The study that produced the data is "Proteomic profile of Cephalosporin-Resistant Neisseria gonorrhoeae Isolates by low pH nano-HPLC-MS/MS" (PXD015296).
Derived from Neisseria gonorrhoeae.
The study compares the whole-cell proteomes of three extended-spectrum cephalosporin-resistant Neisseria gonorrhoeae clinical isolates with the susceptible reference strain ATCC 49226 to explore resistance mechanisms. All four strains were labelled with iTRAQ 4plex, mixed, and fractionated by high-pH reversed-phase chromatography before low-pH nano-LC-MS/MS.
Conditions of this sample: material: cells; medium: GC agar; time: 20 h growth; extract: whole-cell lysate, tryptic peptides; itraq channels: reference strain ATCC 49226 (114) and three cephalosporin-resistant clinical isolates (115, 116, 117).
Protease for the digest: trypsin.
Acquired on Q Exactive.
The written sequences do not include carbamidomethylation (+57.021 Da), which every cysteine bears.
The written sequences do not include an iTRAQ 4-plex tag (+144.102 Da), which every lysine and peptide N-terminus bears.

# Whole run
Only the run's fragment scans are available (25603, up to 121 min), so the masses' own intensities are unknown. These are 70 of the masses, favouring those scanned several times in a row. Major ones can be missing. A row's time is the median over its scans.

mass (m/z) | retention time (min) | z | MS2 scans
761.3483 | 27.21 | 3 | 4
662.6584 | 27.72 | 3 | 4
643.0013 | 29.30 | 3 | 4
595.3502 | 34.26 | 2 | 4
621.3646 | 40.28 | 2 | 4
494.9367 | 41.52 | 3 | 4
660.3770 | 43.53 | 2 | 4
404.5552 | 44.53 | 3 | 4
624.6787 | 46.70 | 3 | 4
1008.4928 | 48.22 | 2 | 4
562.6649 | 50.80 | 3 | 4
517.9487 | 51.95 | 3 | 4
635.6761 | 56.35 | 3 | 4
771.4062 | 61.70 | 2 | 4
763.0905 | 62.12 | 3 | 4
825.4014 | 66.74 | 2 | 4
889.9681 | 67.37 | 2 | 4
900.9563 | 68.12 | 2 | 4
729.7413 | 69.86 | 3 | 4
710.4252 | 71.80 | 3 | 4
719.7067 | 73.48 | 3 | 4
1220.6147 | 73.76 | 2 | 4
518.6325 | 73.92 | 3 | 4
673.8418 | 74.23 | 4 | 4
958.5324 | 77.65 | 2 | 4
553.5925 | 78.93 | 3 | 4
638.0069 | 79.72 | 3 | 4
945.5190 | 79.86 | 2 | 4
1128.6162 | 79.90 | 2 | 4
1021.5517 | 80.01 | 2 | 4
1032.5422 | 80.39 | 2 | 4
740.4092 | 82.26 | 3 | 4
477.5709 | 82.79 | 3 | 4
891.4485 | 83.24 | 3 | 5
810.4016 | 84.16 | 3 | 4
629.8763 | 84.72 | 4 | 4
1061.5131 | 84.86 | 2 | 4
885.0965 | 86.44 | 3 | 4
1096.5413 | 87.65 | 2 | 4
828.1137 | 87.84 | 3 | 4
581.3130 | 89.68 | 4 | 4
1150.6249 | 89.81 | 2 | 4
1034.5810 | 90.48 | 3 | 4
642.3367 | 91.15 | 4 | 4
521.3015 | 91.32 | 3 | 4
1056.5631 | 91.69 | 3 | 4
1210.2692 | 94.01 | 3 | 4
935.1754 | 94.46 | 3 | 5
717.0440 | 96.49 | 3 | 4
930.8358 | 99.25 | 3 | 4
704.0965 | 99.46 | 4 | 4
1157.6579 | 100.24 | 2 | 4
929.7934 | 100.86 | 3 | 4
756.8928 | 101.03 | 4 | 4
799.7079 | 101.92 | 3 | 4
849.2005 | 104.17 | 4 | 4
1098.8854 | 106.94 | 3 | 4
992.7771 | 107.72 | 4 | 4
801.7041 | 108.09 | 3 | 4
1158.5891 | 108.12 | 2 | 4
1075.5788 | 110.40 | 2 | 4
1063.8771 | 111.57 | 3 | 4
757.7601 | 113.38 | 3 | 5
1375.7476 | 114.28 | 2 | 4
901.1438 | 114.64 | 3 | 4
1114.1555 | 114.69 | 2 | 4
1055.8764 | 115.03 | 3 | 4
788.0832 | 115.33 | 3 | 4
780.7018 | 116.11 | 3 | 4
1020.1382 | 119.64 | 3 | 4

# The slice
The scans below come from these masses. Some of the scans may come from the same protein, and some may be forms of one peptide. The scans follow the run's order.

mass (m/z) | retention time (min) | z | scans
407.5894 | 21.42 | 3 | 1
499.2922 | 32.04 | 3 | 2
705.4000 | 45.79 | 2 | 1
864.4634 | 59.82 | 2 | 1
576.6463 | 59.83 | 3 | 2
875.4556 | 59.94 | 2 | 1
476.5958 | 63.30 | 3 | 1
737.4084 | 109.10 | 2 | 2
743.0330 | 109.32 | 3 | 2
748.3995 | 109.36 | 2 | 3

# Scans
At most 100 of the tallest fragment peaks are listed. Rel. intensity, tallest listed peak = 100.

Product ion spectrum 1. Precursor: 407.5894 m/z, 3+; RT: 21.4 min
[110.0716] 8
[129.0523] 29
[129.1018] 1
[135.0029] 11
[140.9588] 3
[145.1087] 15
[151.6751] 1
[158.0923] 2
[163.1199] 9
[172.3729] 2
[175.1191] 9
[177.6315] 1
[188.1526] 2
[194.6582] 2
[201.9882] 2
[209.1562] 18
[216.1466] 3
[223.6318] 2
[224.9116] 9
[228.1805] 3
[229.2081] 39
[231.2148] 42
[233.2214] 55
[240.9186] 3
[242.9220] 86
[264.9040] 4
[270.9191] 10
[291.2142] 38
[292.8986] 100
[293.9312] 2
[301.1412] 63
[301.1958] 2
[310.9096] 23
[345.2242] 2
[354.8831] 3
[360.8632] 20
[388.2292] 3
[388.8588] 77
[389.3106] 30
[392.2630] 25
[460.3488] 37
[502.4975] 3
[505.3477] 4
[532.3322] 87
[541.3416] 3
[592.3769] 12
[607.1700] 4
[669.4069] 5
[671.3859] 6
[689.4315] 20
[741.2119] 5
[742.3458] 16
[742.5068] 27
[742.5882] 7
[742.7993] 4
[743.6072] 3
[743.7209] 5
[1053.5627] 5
Peak labels:
tag ion	145.1087
b1^2	209.1562
y1	291.2142
y5^2	345.2242
a1	389.3106
y2	392.2630
y3	505.3477
b2	532.3322
y4	592.3769
y5	689.4315
Best match: KDPSLTK
Probability: 0.99
Source protein: Long-chain-fatty-acid--CoA ligase (E8M63_08730, A0AAX2C2X9)

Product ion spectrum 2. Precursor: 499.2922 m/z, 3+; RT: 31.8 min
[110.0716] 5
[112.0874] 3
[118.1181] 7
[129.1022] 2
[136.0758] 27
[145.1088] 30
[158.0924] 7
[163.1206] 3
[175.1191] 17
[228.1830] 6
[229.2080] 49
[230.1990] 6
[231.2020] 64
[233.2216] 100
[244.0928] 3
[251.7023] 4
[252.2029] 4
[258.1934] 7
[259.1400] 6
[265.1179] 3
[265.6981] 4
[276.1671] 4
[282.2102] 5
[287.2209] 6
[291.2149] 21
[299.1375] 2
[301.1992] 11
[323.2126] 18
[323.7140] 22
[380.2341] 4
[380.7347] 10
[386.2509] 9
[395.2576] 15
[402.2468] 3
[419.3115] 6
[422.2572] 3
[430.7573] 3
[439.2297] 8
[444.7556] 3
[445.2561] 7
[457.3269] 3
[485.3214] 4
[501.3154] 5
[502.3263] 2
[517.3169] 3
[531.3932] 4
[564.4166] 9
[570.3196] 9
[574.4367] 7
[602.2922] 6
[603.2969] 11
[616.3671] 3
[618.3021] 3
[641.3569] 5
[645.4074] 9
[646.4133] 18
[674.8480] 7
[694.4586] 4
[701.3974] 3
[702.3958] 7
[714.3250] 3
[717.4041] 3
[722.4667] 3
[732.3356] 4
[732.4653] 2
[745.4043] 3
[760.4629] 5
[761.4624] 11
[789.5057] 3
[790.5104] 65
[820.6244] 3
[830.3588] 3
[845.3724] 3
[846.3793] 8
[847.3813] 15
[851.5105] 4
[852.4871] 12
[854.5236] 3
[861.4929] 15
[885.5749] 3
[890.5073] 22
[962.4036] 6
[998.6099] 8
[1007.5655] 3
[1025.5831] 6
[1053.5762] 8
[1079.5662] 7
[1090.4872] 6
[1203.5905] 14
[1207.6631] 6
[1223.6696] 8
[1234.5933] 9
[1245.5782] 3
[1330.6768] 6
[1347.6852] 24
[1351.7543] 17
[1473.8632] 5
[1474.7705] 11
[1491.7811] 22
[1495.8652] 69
Peak labels: -
Best match: unassigned

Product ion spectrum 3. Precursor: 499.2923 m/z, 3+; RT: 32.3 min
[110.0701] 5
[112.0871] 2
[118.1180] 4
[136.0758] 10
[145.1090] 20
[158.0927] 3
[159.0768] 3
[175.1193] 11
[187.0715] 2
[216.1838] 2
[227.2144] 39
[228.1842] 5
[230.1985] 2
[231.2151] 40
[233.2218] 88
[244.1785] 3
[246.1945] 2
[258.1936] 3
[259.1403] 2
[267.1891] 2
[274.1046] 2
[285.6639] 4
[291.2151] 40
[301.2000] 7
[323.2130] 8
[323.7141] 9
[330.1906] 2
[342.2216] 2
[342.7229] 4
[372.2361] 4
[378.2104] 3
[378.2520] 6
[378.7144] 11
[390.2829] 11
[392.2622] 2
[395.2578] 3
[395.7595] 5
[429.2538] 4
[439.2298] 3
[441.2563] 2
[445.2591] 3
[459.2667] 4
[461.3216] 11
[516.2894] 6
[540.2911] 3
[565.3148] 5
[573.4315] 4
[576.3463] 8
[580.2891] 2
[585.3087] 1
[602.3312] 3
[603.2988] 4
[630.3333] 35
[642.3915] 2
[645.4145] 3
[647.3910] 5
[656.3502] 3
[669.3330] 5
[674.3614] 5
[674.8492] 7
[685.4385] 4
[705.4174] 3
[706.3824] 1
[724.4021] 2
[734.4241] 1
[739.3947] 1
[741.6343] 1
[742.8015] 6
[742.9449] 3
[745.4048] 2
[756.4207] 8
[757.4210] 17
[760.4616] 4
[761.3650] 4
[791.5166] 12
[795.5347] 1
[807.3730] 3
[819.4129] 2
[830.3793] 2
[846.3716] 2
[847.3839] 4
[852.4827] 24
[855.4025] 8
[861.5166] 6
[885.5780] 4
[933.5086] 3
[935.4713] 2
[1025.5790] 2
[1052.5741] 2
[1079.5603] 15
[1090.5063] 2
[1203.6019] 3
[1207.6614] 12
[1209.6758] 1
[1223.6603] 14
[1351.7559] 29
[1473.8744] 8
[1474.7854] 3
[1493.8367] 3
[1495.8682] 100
Peak labels:
immonium R-NH3	112.0871
immonium Y	136.0758
tag ion	145.1090
y1-NH3	158.0927
y1	175.1193
b5^2	445.2591
y8^2	540.2911
b4	760.4616
b6	1052.5741
y8	1079.5603
parent	1495.8682
Best match: KM(+15.99)VPEYRIR
Probability: 0.25
Also possible: PCRKSWTK picked at isotope +1 - 0.05; other - 0.70
Source protein: Long-chain-fatty-acid--CoA ligase (E8M63_08730, A0AAX2C2X9), if the peptide is right

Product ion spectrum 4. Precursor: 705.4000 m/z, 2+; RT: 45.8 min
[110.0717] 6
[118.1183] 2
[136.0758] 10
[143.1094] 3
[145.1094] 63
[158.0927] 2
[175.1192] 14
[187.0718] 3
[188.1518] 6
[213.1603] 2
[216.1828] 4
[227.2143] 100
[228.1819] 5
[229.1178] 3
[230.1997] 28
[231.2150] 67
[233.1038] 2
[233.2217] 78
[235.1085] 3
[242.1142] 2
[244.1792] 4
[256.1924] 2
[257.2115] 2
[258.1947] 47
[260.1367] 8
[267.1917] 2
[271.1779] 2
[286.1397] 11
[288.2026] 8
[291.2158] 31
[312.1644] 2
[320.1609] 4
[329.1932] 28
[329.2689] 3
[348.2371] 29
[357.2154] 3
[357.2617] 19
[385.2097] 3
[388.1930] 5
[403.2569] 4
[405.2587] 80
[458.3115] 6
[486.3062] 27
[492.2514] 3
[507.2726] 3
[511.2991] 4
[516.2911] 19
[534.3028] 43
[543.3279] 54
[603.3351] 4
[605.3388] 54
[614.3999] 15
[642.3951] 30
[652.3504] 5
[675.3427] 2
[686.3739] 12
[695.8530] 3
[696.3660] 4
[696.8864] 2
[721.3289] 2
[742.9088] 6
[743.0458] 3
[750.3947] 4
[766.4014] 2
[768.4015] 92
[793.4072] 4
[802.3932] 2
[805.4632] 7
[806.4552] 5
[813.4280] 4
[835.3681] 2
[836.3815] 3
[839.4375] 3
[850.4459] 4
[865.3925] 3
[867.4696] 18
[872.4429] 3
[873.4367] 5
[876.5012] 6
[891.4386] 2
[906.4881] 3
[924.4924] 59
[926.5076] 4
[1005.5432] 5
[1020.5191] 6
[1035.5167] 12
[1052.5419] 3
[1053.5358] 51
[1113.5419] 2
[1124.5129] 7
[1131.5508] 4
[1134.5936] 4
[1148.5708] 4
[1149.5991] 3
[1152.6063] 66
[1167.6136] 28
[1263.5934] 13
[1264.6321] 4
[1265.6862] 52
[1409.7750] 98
Peak labels:
immonium Y	136.0758
tag ion	145.1094
EG internal	187.0718
VE internal	229.1178
a1	230.1997
YA internal	235.1085
b1	258.1947
VEG internal	286.1397
y1	291.2158
GVY internal	320.1609
a2	329.2689
y2	348.2371
b2	357.2617
VEGV internal	385.2097
y3	405.2587
a3	458.3115
b3	486.3062
y4-H2O	516.2911
y4	534.3028
b4	543.3279
y5	605.3388
a5	614.3999
b5	642.3951
parent-NH3^2	696.8864
y6-H2O	750.3947
y6	768.4015
b6	805.4632
y7-NH3	850.4459
y7	867.4696
b7	876.5012
y8-H2O	906.4881
y8	924.4924
b8	1005.5432
y9-H2O	1035.5167
y9	1053.5358
y10-H2O	1134.5936
y10	1152.6063
Best match: IVEGVYAEGGK
Probability: 0.99
Source protein: Pyruvate dehydrogenase complex repressor (pdhR, A0A4T9UBD0)
Likely interfering peptide: DQFADNHFIR (2+, m/z 703.85): y1 175.1192, y2 288.2026, b2 388.1930, y5 686.3739, b5 721.3289, b6 835.3681, y7 872.4429

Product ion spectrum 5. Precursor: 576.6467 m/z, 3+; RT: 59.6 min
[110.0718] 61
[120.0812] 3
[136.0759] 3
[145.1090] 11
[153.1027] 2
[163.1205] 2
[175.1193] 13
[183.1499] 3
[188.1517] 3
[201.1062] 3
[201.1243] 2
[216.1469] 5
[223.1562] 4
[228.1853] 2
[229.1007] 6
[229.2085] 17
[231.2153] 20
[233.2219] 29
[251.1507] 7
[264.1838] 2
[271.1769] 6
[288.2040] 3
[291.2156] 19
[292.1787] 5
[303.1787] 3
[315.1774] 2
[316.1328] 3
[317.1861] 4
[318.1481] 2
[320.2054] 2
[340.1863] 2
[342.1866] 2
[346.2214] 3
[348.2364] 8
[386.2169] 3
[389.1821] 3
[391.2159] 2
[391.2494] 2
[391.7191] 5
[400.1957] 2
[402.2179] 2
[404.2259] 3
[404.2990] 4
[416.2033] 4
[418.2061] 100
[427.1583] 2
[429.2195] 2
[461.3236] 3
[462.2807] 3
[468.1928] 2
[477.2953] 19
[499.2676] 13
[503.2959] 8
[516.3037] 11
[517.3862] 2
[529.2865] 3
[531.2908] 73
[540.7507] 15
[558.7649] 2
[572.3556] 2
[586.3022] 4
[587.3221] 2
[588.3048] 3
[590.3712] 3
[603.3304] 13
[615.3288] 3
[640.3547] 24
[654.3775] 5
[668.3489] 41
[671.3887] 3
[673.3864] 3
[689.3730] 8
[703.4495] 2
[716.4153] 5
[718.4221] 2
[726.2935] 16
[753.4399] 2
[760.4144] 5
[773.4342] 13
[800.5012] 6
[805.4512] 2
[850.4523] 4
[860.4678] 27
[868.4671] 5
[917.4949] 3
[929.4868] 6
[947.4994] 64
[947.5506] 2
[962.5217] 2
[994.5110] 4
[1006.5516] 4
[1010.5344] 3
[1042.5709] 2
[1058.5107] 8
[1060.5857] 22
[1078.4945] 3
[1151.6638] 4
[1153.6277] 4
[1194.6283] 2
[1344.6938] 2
Peak labels:
immonium H	110.0718
tag ion	145.1090
y1	175.1193
a1	188.1517
PM-CO internal	201.1062
LS internal	201.1243
b1	216.1469
LH-CO internal	223.1562
PM internal	229.1007
LH internal	251.1507
y2-NH3	271.1769
y2	288.2040
b2	303.1787
SPM internal	316.1328
PMI internal	342.1866
b3-H2O	400.1957
y3-NH3	402.2179
b3	418.2061
ISPM internal	429.2195
y4-NH3	499.2676
a4	503.2959
b4	531.2908
y5-NH3	586.3022
y5	603.3304
a5	640.3547
b5	668.3489
y6	716.4153
y7	773.4342
b7-H2O	850.4523
y8	860.4678
b7	868.4671
y9-H2O	929.4868
y9	947.4994
b9-H2O	994.5110
y10-H2O	1042.5709
y10	1060.5857
b11-H2O	1194.6283
Best match: ASDLHLSSGISPMIR
Probability: 0.99
Source protein: Twitching motility protein PilT (NGO_1908, Q5F5L5)
Likely interfering peptide: ATSIHQFPLEIGK (3+, m/z 577.00): y1 291.2156, y2 348.2364, b3 404.2259, y3 461.3236, y5 703.4495, y6 800.5012

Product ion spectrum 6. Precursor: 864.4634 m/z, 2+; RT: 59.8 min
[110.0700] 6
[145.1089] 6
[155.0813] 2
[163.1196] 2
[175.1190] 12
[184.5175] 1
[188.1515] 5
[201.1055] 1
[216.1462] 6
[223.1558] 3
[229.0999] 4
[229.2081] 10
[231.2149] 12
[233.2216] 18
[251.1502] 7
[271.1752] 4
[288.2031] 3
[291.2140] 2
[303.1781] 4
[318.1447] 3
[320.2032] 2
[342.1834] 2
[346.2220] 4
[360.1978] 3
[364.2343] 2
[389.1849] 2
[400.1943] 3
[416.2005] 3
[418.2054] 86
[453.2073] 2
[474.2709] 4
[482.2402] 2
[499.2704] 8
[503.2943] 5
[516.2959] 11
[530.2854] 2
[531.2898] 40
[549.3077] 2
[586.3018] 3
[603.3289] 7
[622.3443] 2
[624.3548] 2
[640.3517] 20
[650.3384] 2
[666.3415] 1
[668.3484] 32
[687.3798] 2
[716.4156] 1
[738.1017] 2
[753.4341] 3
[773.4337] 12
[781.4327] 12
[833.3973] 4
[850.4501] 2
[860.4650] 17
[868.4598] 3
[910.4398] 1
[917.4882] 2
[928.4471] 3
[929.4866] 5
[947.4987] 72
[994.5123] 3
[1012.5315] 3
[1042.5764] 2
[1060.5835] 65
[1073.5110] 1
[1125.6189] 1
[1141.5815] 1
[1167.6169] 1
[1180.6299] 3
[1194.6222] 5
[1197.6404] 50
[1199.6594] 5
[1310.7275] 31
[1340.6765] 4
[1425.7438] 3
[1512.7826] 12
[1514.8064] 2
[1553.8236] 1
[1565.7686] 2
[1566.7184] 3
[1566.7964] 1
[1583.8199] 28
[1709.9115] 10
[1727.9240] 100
The same neutral mass as scan 5, in a different charge state and at about the same time. Shared peaks include scan 5's y1, y2, y5, y6, y7, y8, y9 and y10.
Peak labels:
immonium H	110.0700
tag ion	145.1089
y1	175.1190
a1	188.1515
PM-CO internal	201.1055
b1	216.1462
LH-CO internal	223.1558
PM internal	229.0999
LH internal	251.1502
y2-NH3	271.1752
y2	288.2031
b2	303.1781
PMI internal	342.1834
LHL internal	364.2343
b3-H2O	400.1943
b3	418.2054
SDLH internal	453.2073
y4-NH3	499.2704
a4	503.2943
y4	516.2959
b4	531.2898
y5-NH3	586.3018
y5	603.3289
a5	640.3517
b5-H2O	650.3384
b5	668.3484
y6	716.4156
a6	753.4341
y7	773.4337
b6	781.4327
b7-H2O	850.4501
y8	860.4650
b7	868.4598
y9-H2O	929.4866
y9	947.4987
b9-H2O	994.5123
y10-H2O	1042.5764
y10	1060.5835
b11-H2O	1194.6222
y11	1197.6404
y12	1310.7275
y13	1425.7438
y14	1512.7826
b14	1553.8236
parent	1727.9240
Best match: ASDLHLSSGISPMIR
Probability: 0.99
Source protein: Twitching motility protein PilT (NGO_1908, Q5F5L5)

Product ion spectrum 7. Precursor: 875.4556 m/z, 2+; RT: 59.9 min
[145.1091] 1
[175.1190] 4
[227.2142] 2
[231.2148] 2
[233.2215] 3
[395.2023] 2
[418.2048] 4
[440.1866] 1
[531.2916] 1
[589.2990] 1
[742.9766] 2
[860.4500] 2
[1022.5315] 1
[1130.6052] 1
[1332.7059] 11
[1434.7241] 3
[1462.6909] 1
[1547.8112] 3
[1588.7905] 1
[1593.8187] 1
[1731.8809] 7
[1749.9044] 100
Peak labels: -
Best match: no reliable match

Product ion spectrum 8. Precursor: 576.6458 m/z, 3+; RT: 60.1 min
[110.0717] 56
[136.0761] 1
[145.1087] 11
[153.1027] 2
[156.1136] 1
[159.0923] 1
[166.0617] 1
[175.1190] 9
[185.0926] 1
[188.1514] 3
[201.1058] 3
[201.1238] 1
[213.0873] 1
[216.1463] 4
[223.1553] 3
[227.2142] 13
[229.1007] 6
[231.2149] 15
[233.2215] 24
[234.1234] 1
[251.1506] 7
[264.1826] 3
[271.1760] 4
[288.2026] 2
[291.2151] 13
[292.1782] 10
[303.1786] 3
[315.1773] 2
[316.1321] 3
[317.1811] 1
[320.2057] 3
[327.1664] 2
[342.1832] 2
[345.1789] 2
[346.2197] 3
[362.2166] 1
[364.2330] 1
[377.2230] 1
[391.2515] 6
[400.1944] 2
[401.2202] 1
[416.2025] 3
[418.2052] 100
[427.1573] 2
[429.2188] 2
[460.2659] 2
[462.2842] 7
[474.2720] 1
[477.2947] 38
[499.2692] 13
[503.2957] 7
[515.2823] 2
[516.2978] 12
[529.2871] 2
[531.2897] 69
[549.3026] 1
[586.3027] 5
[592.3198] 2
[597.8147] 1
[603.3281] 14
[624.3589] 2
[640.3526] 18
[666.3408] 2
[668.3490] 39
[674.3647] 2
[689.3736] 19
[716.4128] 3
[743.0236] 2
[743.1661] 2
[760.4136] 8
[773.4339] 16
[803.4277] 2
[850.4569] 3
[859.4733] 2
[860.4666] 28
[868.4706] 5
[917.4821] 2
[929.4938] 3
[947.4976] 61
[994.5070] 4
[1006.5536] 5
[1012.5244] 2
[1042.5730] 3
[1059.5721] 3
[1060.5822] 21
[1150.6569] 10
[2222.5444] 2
The same precursor as scan 5. Recurring here: scan 5's y1, y2, y5, y6, y7, y8, y9 and y10.
Peak labels:
immonium H	110.0717
tag ion	145.1087
y1	175.1190
SP internal	185.0926
a1	188.1514
PM-CO internal	201.1058
LS internal	201.1238
b1	216.1463
LH-CO internal	223.1553
PM internal	229.1007
LH internal	251.1506
y2-NH3	271.1760
y2	288.2026
b2	303.1786
SPM internal	316.1321
PMI internal	342.1832
LSSG internal	345.1789
LHL internal	364.2330
b3-H2O	400.1944
b3	418.2052
ISPM internal	429.2188
y4-NH3	499.2692
a4	503.2957
y4	516.2978
b4	531.2897
y5-NH3	586.3027
b11-H2O^2	597.8147
y5	603.3281
a5	640.3526
b5	668.3490
y6	716.4128
y7	773.4339
b7-H2O	850.4569
y8	860.4666
b7	868.4706
y9-H2O	929.4938
y9	947.4976
b9-H2O	994.5070
b9	1012.5244
y10-H2O	1042.5730
y10	1060.5822
Best match: ASDLHLSSGISPMIR
Probability: 0.99
Source protein: Twitching motility protein PilT (NGO_1908, Q5F5L5)

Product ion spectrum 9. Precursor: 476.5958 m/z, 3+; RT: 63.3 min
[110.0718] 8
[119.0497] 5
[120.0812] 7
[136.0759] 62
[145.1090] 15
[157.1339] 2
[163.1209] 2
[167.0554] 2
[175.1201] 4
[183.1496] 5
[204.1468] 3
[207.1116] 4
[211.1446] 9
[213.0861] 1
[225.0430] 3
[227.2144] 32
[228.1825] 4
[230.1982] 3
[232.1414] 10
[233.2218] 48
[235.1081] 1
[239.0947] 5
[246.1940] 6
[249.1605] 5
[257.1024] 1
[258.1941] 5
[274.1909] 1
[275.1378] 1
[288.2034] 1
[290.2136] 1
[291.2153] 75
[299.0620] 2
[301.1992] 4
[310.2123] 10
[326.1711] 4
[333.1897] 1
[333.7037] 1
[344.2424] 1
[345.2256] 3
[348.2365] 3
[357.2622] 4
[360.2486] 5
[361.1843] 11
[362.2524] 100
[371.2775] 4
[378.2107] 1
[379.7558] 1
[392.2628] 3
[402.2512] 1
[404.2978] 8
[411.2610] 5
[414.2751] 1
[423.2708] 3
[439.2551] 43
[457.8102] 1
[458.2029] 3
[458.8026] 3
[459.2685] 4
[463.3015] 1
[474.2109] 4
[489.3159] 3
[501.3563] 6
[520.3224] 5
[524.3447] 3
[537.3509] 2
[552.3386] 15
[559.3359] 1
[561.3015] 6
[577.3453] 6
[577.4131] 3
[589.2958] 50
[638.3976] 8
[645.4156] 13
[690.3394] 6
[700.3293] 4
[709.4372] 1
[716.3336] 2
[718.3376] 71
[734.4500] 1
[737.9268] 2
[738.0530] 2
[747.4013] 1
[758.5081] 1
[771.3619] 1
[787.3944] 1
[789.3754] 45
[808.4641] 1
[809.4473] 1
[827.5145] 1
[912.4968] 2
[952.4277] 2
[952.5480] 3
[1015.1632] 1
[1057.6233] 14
Peak labels: -
Best match: no confident match

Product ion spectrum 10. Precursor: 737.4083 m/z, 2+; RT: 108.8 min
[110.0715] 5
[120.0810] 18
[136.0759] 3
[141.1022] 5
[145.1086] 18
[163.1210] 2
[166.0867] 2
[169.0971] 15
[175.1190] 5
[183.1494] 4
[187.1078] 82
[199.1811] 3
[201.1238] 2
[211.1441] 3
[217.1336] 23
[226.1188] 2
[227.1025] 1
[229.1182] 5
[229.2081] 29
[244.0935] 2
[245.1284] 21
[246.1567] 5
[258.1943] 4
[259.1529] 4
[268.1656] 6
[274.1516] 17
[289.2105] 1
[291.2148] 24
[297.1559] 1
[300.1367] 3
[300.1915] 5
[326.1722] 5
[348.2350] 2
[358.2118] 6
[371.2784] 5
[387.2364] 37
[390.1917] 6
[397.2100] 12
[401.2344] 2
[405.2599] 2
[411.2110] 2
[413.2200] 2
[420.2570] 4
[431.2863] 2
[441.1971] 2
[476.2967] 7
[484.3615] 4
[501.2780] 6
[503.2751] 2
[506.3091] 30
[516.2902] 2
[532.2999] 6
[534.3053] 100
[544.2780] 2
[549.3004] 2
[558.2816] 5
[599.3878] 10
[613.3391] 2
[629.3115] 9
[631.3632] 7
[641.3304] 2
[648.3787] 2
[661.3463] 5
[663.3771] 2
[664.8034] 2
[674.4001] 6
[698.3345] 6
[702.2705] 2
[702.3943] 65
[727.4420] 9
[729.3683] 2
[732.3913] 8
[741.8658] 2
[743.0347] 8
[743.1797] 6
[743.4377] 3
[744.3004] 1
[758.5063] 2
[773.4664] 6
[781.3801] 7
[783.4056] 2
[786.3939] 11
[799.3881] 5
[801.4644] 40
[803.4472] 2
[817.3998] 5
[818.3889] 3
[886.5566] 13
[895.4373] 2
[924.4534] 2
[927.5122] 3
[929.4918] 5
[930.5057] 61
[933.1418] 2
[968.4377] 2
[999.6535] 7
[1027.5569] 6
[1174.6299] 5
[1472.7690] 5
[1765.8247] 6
Peak labels:
immonium F	120.0810
tag ion	145.1086
y2-H2O	169.0971
LP-CO internal	183.1494
y2	187.1078
VE-CO internal	201.1238
LP internal	211.1441
FP-CO internal	217.1336
EP internal	227.1025
VE internal	229.1182
FP internal	245.1284
a1	246.1567
PAV internal	268.1656
b1	274.1516
y3	300.1915
VEP internal	326.1722
LFP internal	358.2118
b2	387.2364
PAVE internal	397.2100
a3	506.3091
b3-H2O	516.2902
b3	534.3053
b4	631.3632
PAVEPF internal	641.3304
a5	674.4001
b5	702.3943
a6	773.4664
b6	801.4644
b7	930.5057
b8	1027.5569
b9	1174.6299
Best match: ELFPAVEPFLPA
Probability: 0.99
Source protein: Hemerythrin domain-containing protein (E8M63_08695, A0A4T9UPC5)

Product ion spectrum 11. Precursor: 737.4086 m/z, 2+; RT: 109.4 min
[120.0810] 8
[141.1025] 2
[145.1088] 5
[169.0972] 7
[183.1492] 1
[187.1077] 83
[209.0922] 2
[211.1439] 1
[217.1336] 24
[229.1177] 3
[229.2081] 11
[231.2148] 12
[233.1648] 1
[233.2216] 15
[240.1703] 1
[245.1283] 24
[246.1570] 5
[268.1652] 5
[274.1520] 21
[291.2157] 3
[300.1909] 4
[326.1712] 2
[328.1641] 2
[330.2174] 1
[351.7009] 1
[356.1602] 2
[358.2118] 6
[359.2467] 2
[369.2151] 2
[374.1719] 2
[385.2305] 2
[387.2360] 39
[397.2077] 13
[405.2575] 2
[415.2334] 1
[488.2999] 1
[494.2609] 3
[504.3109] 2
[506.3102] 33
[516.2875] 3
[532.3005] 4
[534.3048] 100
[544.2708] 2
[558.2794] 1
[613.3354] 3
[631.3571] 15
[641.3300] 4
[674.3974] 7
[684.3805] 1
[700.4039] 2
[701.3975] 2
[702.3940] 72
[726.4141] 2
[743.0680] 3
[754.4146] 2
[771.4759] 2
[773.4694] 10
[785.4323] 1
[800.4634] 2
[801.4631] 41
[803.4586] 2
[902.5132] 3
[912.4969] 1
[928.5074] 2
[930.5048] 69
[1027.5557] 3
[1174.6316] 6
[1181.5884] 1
The same precursor as scan 10. The peaks in common include scan 10's b4, b5, b6, b7, b8, b9, y2 and y3.
Peak labels:
immonium F	120.0810
tag ion	145.1088
y2-H2O	169.0972
LP-CO internal	183.1492
y2	187.1077
LP internal	211.1439
FP-CO internal	217.1336
VE internal	229.1177
FP internal	245.1283
a1	246.1570
PAV internal	268.1652
b1	274.1520
y3	300.1909
VEP internal	326.1712
EPF-H2O internal	356.1602
LFP internal	358.2118
EPF internal	374.1719
b2	387.2360
PAVE internal	397.2077
FPAV internal	415.2334
PAVEP internal	494.2609
a3	506.3102
b3	534.3048
b4	631.3571
PAVEPF internal	641.3300
a5	674.3974
b5-H2O	684.3805
b5	702.3940
y7-H2O	754.4146
a6	773.4694
b6	801.4631
a7	902.5132
b7-H2O	912.4969
b7	930.5048
b8	1027.5557
b9	1174.6316
Best match: ELFPAVEPFLPA
Probability: 0.99
Source protein: Hemerythrin domain-containing protein (E8M63_08695, A0A4T9UPC5)

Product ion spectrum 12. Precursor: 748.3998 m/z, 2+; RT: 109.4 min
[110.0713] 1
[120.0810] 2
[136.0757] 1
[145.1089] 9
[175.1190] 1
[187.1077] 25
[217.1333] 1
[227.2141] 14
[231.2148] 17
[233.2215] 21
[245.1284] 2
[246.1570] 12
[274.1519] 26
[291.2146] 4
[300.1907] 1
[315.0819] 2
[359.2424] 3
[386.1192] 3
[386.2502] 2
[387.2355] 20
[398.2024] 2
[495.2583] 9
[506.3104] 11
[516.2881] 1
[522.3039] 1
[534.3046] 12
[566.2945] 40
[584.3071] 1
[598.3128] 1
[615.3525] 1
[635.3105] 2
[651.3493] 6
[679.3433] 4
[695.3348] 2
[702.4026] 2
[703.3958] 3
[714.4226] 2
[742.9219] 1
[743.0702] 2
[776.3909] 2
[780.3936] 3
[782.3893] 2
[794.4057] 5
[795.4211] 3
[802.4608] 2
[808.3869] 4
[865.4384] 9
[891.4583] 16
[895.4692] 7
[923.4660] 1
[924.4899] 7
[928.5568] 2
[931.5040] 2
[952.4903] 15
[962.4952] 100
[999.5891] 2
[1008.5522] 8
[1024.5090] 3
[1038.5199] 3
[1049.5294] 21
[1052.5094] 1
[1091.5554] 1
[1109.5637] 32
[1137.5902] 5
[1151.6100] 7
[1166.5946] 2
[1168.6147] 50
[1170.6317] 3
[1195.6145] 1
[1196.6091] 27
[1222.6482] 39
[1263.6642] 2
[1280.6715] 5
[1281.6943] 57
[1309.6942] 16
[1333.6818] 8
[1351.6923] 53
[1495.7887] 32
Relative to scan 11, the neutral mass is about 21.98 Da heavier. The peaks in common include scan 11's b1, b2, b3, y2 and y3. Shifted by that mass: scan 11's b7 to 952.4903, b9 to 1196.6091.
Peak labels:
immonium F	120.0810
tag ion	145.1089
y2	187.1077
FP-CO internal	217.1333
FP internal	245.1284
a1	246.1570
b1	274.1519
y3	300.1907
a2	359.2424
b2	387.2355
a3	506.3104
b3	534.3046
y6	695.3348
y7-H2O	776.3909
y7	794.4057
y8	865.4384
a7	924.4899
b7	952.4903
y9	962.4952
y10-H2O	1091.5554
y10	1109.5637
a9	1168.6147
b9	1196.6091
y11	1222.6482
a10	1281.6943
b10	1309.6942
parent	1495.7887
Best match: ELFPAVEPFLPA, carrying a sodium ion in place of a proton (+21.982 Da) at an undetermined site
Probability: 0.90
Source protein: Hemerythrin domain-containing protein (E8M63_08695, A0A4T9UPC5)

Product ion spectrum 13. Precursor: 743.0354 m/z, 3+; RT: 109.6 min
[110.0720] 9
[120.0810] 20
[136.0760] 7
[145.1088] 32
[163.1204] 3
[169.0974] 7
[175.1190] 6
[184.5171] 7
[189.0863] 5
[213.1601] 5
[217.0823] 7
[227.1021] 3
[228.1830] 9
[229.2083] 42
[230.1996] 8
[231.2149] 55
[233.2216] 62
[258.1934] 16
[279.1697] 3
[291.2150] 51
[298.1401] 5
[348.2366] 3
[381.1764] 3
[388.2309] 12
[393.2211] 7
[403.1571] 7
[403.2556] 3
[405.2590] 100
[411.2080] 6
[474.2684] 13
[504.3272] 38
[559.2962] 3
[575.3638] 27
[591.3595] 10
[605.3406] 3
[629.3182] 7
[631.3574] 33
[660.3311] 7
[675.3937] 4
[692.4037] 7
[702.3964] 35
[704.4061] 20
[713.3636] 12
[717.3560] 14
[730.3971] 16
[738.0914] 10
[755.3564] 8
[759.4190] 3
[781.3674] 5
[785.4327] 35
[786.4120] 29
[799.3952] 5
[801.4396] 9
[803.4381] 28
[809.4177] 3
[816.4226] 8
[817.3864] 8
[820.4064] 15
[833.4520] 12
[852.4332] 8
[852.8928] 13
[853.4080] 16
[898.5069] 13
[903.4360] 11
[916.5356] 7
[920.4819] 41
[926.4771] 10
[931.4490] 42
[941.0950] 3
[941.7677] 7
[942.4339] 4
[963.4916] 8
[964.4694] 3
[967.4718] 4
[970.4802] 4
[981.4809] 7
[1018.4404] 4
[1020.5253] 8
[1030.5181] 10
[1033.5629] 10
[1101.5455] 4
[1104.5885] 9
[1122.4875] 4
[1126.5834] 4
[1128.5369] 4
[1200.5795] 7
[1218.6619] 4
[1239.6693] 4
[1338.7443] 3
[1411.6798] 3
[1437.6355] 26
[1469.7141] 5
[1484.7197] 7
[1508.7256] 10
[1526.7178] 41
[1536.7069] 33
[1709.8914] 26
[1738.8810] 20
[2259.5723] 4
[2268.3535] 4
Peak labels: -
Best match: no reliable match

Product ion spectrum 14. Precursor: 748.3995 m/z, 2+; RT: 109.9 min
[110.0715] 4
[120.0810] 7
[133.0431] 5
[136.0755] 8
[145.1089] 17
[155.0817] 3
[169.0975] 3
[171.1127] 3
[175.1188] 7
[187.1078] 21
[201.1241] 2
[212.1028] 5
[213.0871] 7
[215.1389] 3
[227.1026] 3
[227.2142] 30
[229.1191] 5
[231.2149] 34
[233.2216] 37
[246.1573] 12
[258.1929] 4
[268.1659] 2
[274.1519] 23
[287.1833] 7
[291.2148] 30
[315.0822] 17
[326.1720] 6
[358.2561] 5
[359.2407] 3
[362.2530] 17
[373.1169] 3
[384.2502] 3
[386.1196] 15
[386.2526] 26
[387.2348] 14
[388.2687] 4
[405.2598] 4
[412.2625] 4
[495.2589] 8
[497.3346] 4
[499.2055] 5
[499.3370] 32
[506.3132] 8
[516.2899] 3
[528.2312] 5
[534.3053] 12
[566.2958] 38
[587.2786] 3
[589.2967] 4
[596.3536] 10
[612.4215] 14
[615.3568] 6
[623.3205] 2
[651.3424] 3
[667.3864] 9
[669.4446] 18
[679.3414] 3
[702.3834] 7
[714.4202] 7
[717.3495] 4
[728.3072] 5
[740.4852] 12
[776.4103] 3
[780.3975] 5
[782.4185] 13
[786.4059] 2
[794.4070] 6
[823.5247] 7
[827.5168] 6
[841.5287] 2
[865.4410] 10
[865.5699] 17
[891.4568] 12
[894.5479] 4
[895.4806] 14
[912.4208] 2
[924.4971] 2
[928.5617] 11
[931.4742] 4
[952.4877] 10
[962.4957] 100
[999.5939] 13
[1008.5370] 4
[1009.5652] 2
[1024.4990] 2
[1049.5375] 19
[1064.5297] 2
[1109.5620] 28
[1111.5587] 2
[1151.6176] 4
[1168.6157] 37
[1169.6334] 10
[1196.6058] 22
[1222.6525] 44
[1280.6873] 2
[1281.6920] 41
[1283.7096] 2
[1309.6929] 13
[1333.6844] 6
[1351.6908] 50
Same precursor as scan 12. Shared peaks include scan 12's b9, b10, y2, y7, y8, y9, y10 and y11.
Peak labels:
immonium F	120.0810
tag ion	145.1089
y2-H2O	169.0975
y2	187.1078
a1	246.1573
PAV internal	268.1659
b1	274.1519
a2	359.2407
b2	387.2348
a3	506.3132
b3-H2O	516.2899
b3	534.3053
y7	794.4070
y8	865.4410
a7	924.4971
b7	952.4877
y9	962.4957
b8	1049.5375
y10	1109.5620
a9	1168.6157
b9	1196.6058
y11	1222.6525
a10	1281.6920
b10	1309.6929
Best match: ELFPAVEPFLPA plus a sodium ion in place of a proton (+21.982 Da), site not determined
Probability: 0.90
Source protein: Hemerythrin domain-containing protein (E8M63_08695, A0A4T9UPC5)

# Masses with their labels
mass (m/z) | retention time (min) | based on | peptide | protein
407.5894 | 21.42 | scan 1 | KDPSLTK | Long-chain-fatty-acid--CoA ligase (A0AAX2C2X9)
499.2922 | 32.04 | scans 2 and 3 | KM(+15.99)VPEYRIR (only a guess) | Long-chain-fatty-acid--CoA ligase (A0AAX2C2X9), if the peptide is right
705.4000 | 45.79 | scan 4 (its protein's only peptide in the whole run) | IVEGVYAEGGK | pdhR (rests on one peptide)
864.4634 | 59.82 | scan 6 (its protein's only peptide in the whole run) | ASDLHLSSGISPMIR | Twitching motility protein PilT (Q5F5L5) (rests on one peptide)
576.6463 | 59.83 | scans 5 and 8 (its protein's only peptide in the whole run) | ASDLHLSSGISPMIR | Twitching motility protein PilT (Q5F5L5) (rests on one peptide)
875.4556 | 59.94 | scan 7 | unassigned | -
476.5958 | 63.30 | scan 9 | unassigned | -
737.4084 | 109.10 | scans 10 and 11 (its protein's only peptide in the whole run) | ELFPAVEPFLPA | Hemerythrin domain-containing protein (A0A4T9UPC5) (rests on one peptide)
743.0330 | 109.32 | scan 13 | unassigned | -
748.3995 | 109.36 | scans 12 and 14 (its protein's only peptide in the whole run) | ELFPAVEPFLPA and a sodium ion in place of a proton (+21.982 Da), position not fixed by the fragments | Hemerythrin domain-containing protein (A0A4T9UPC5) (rests on one peptide)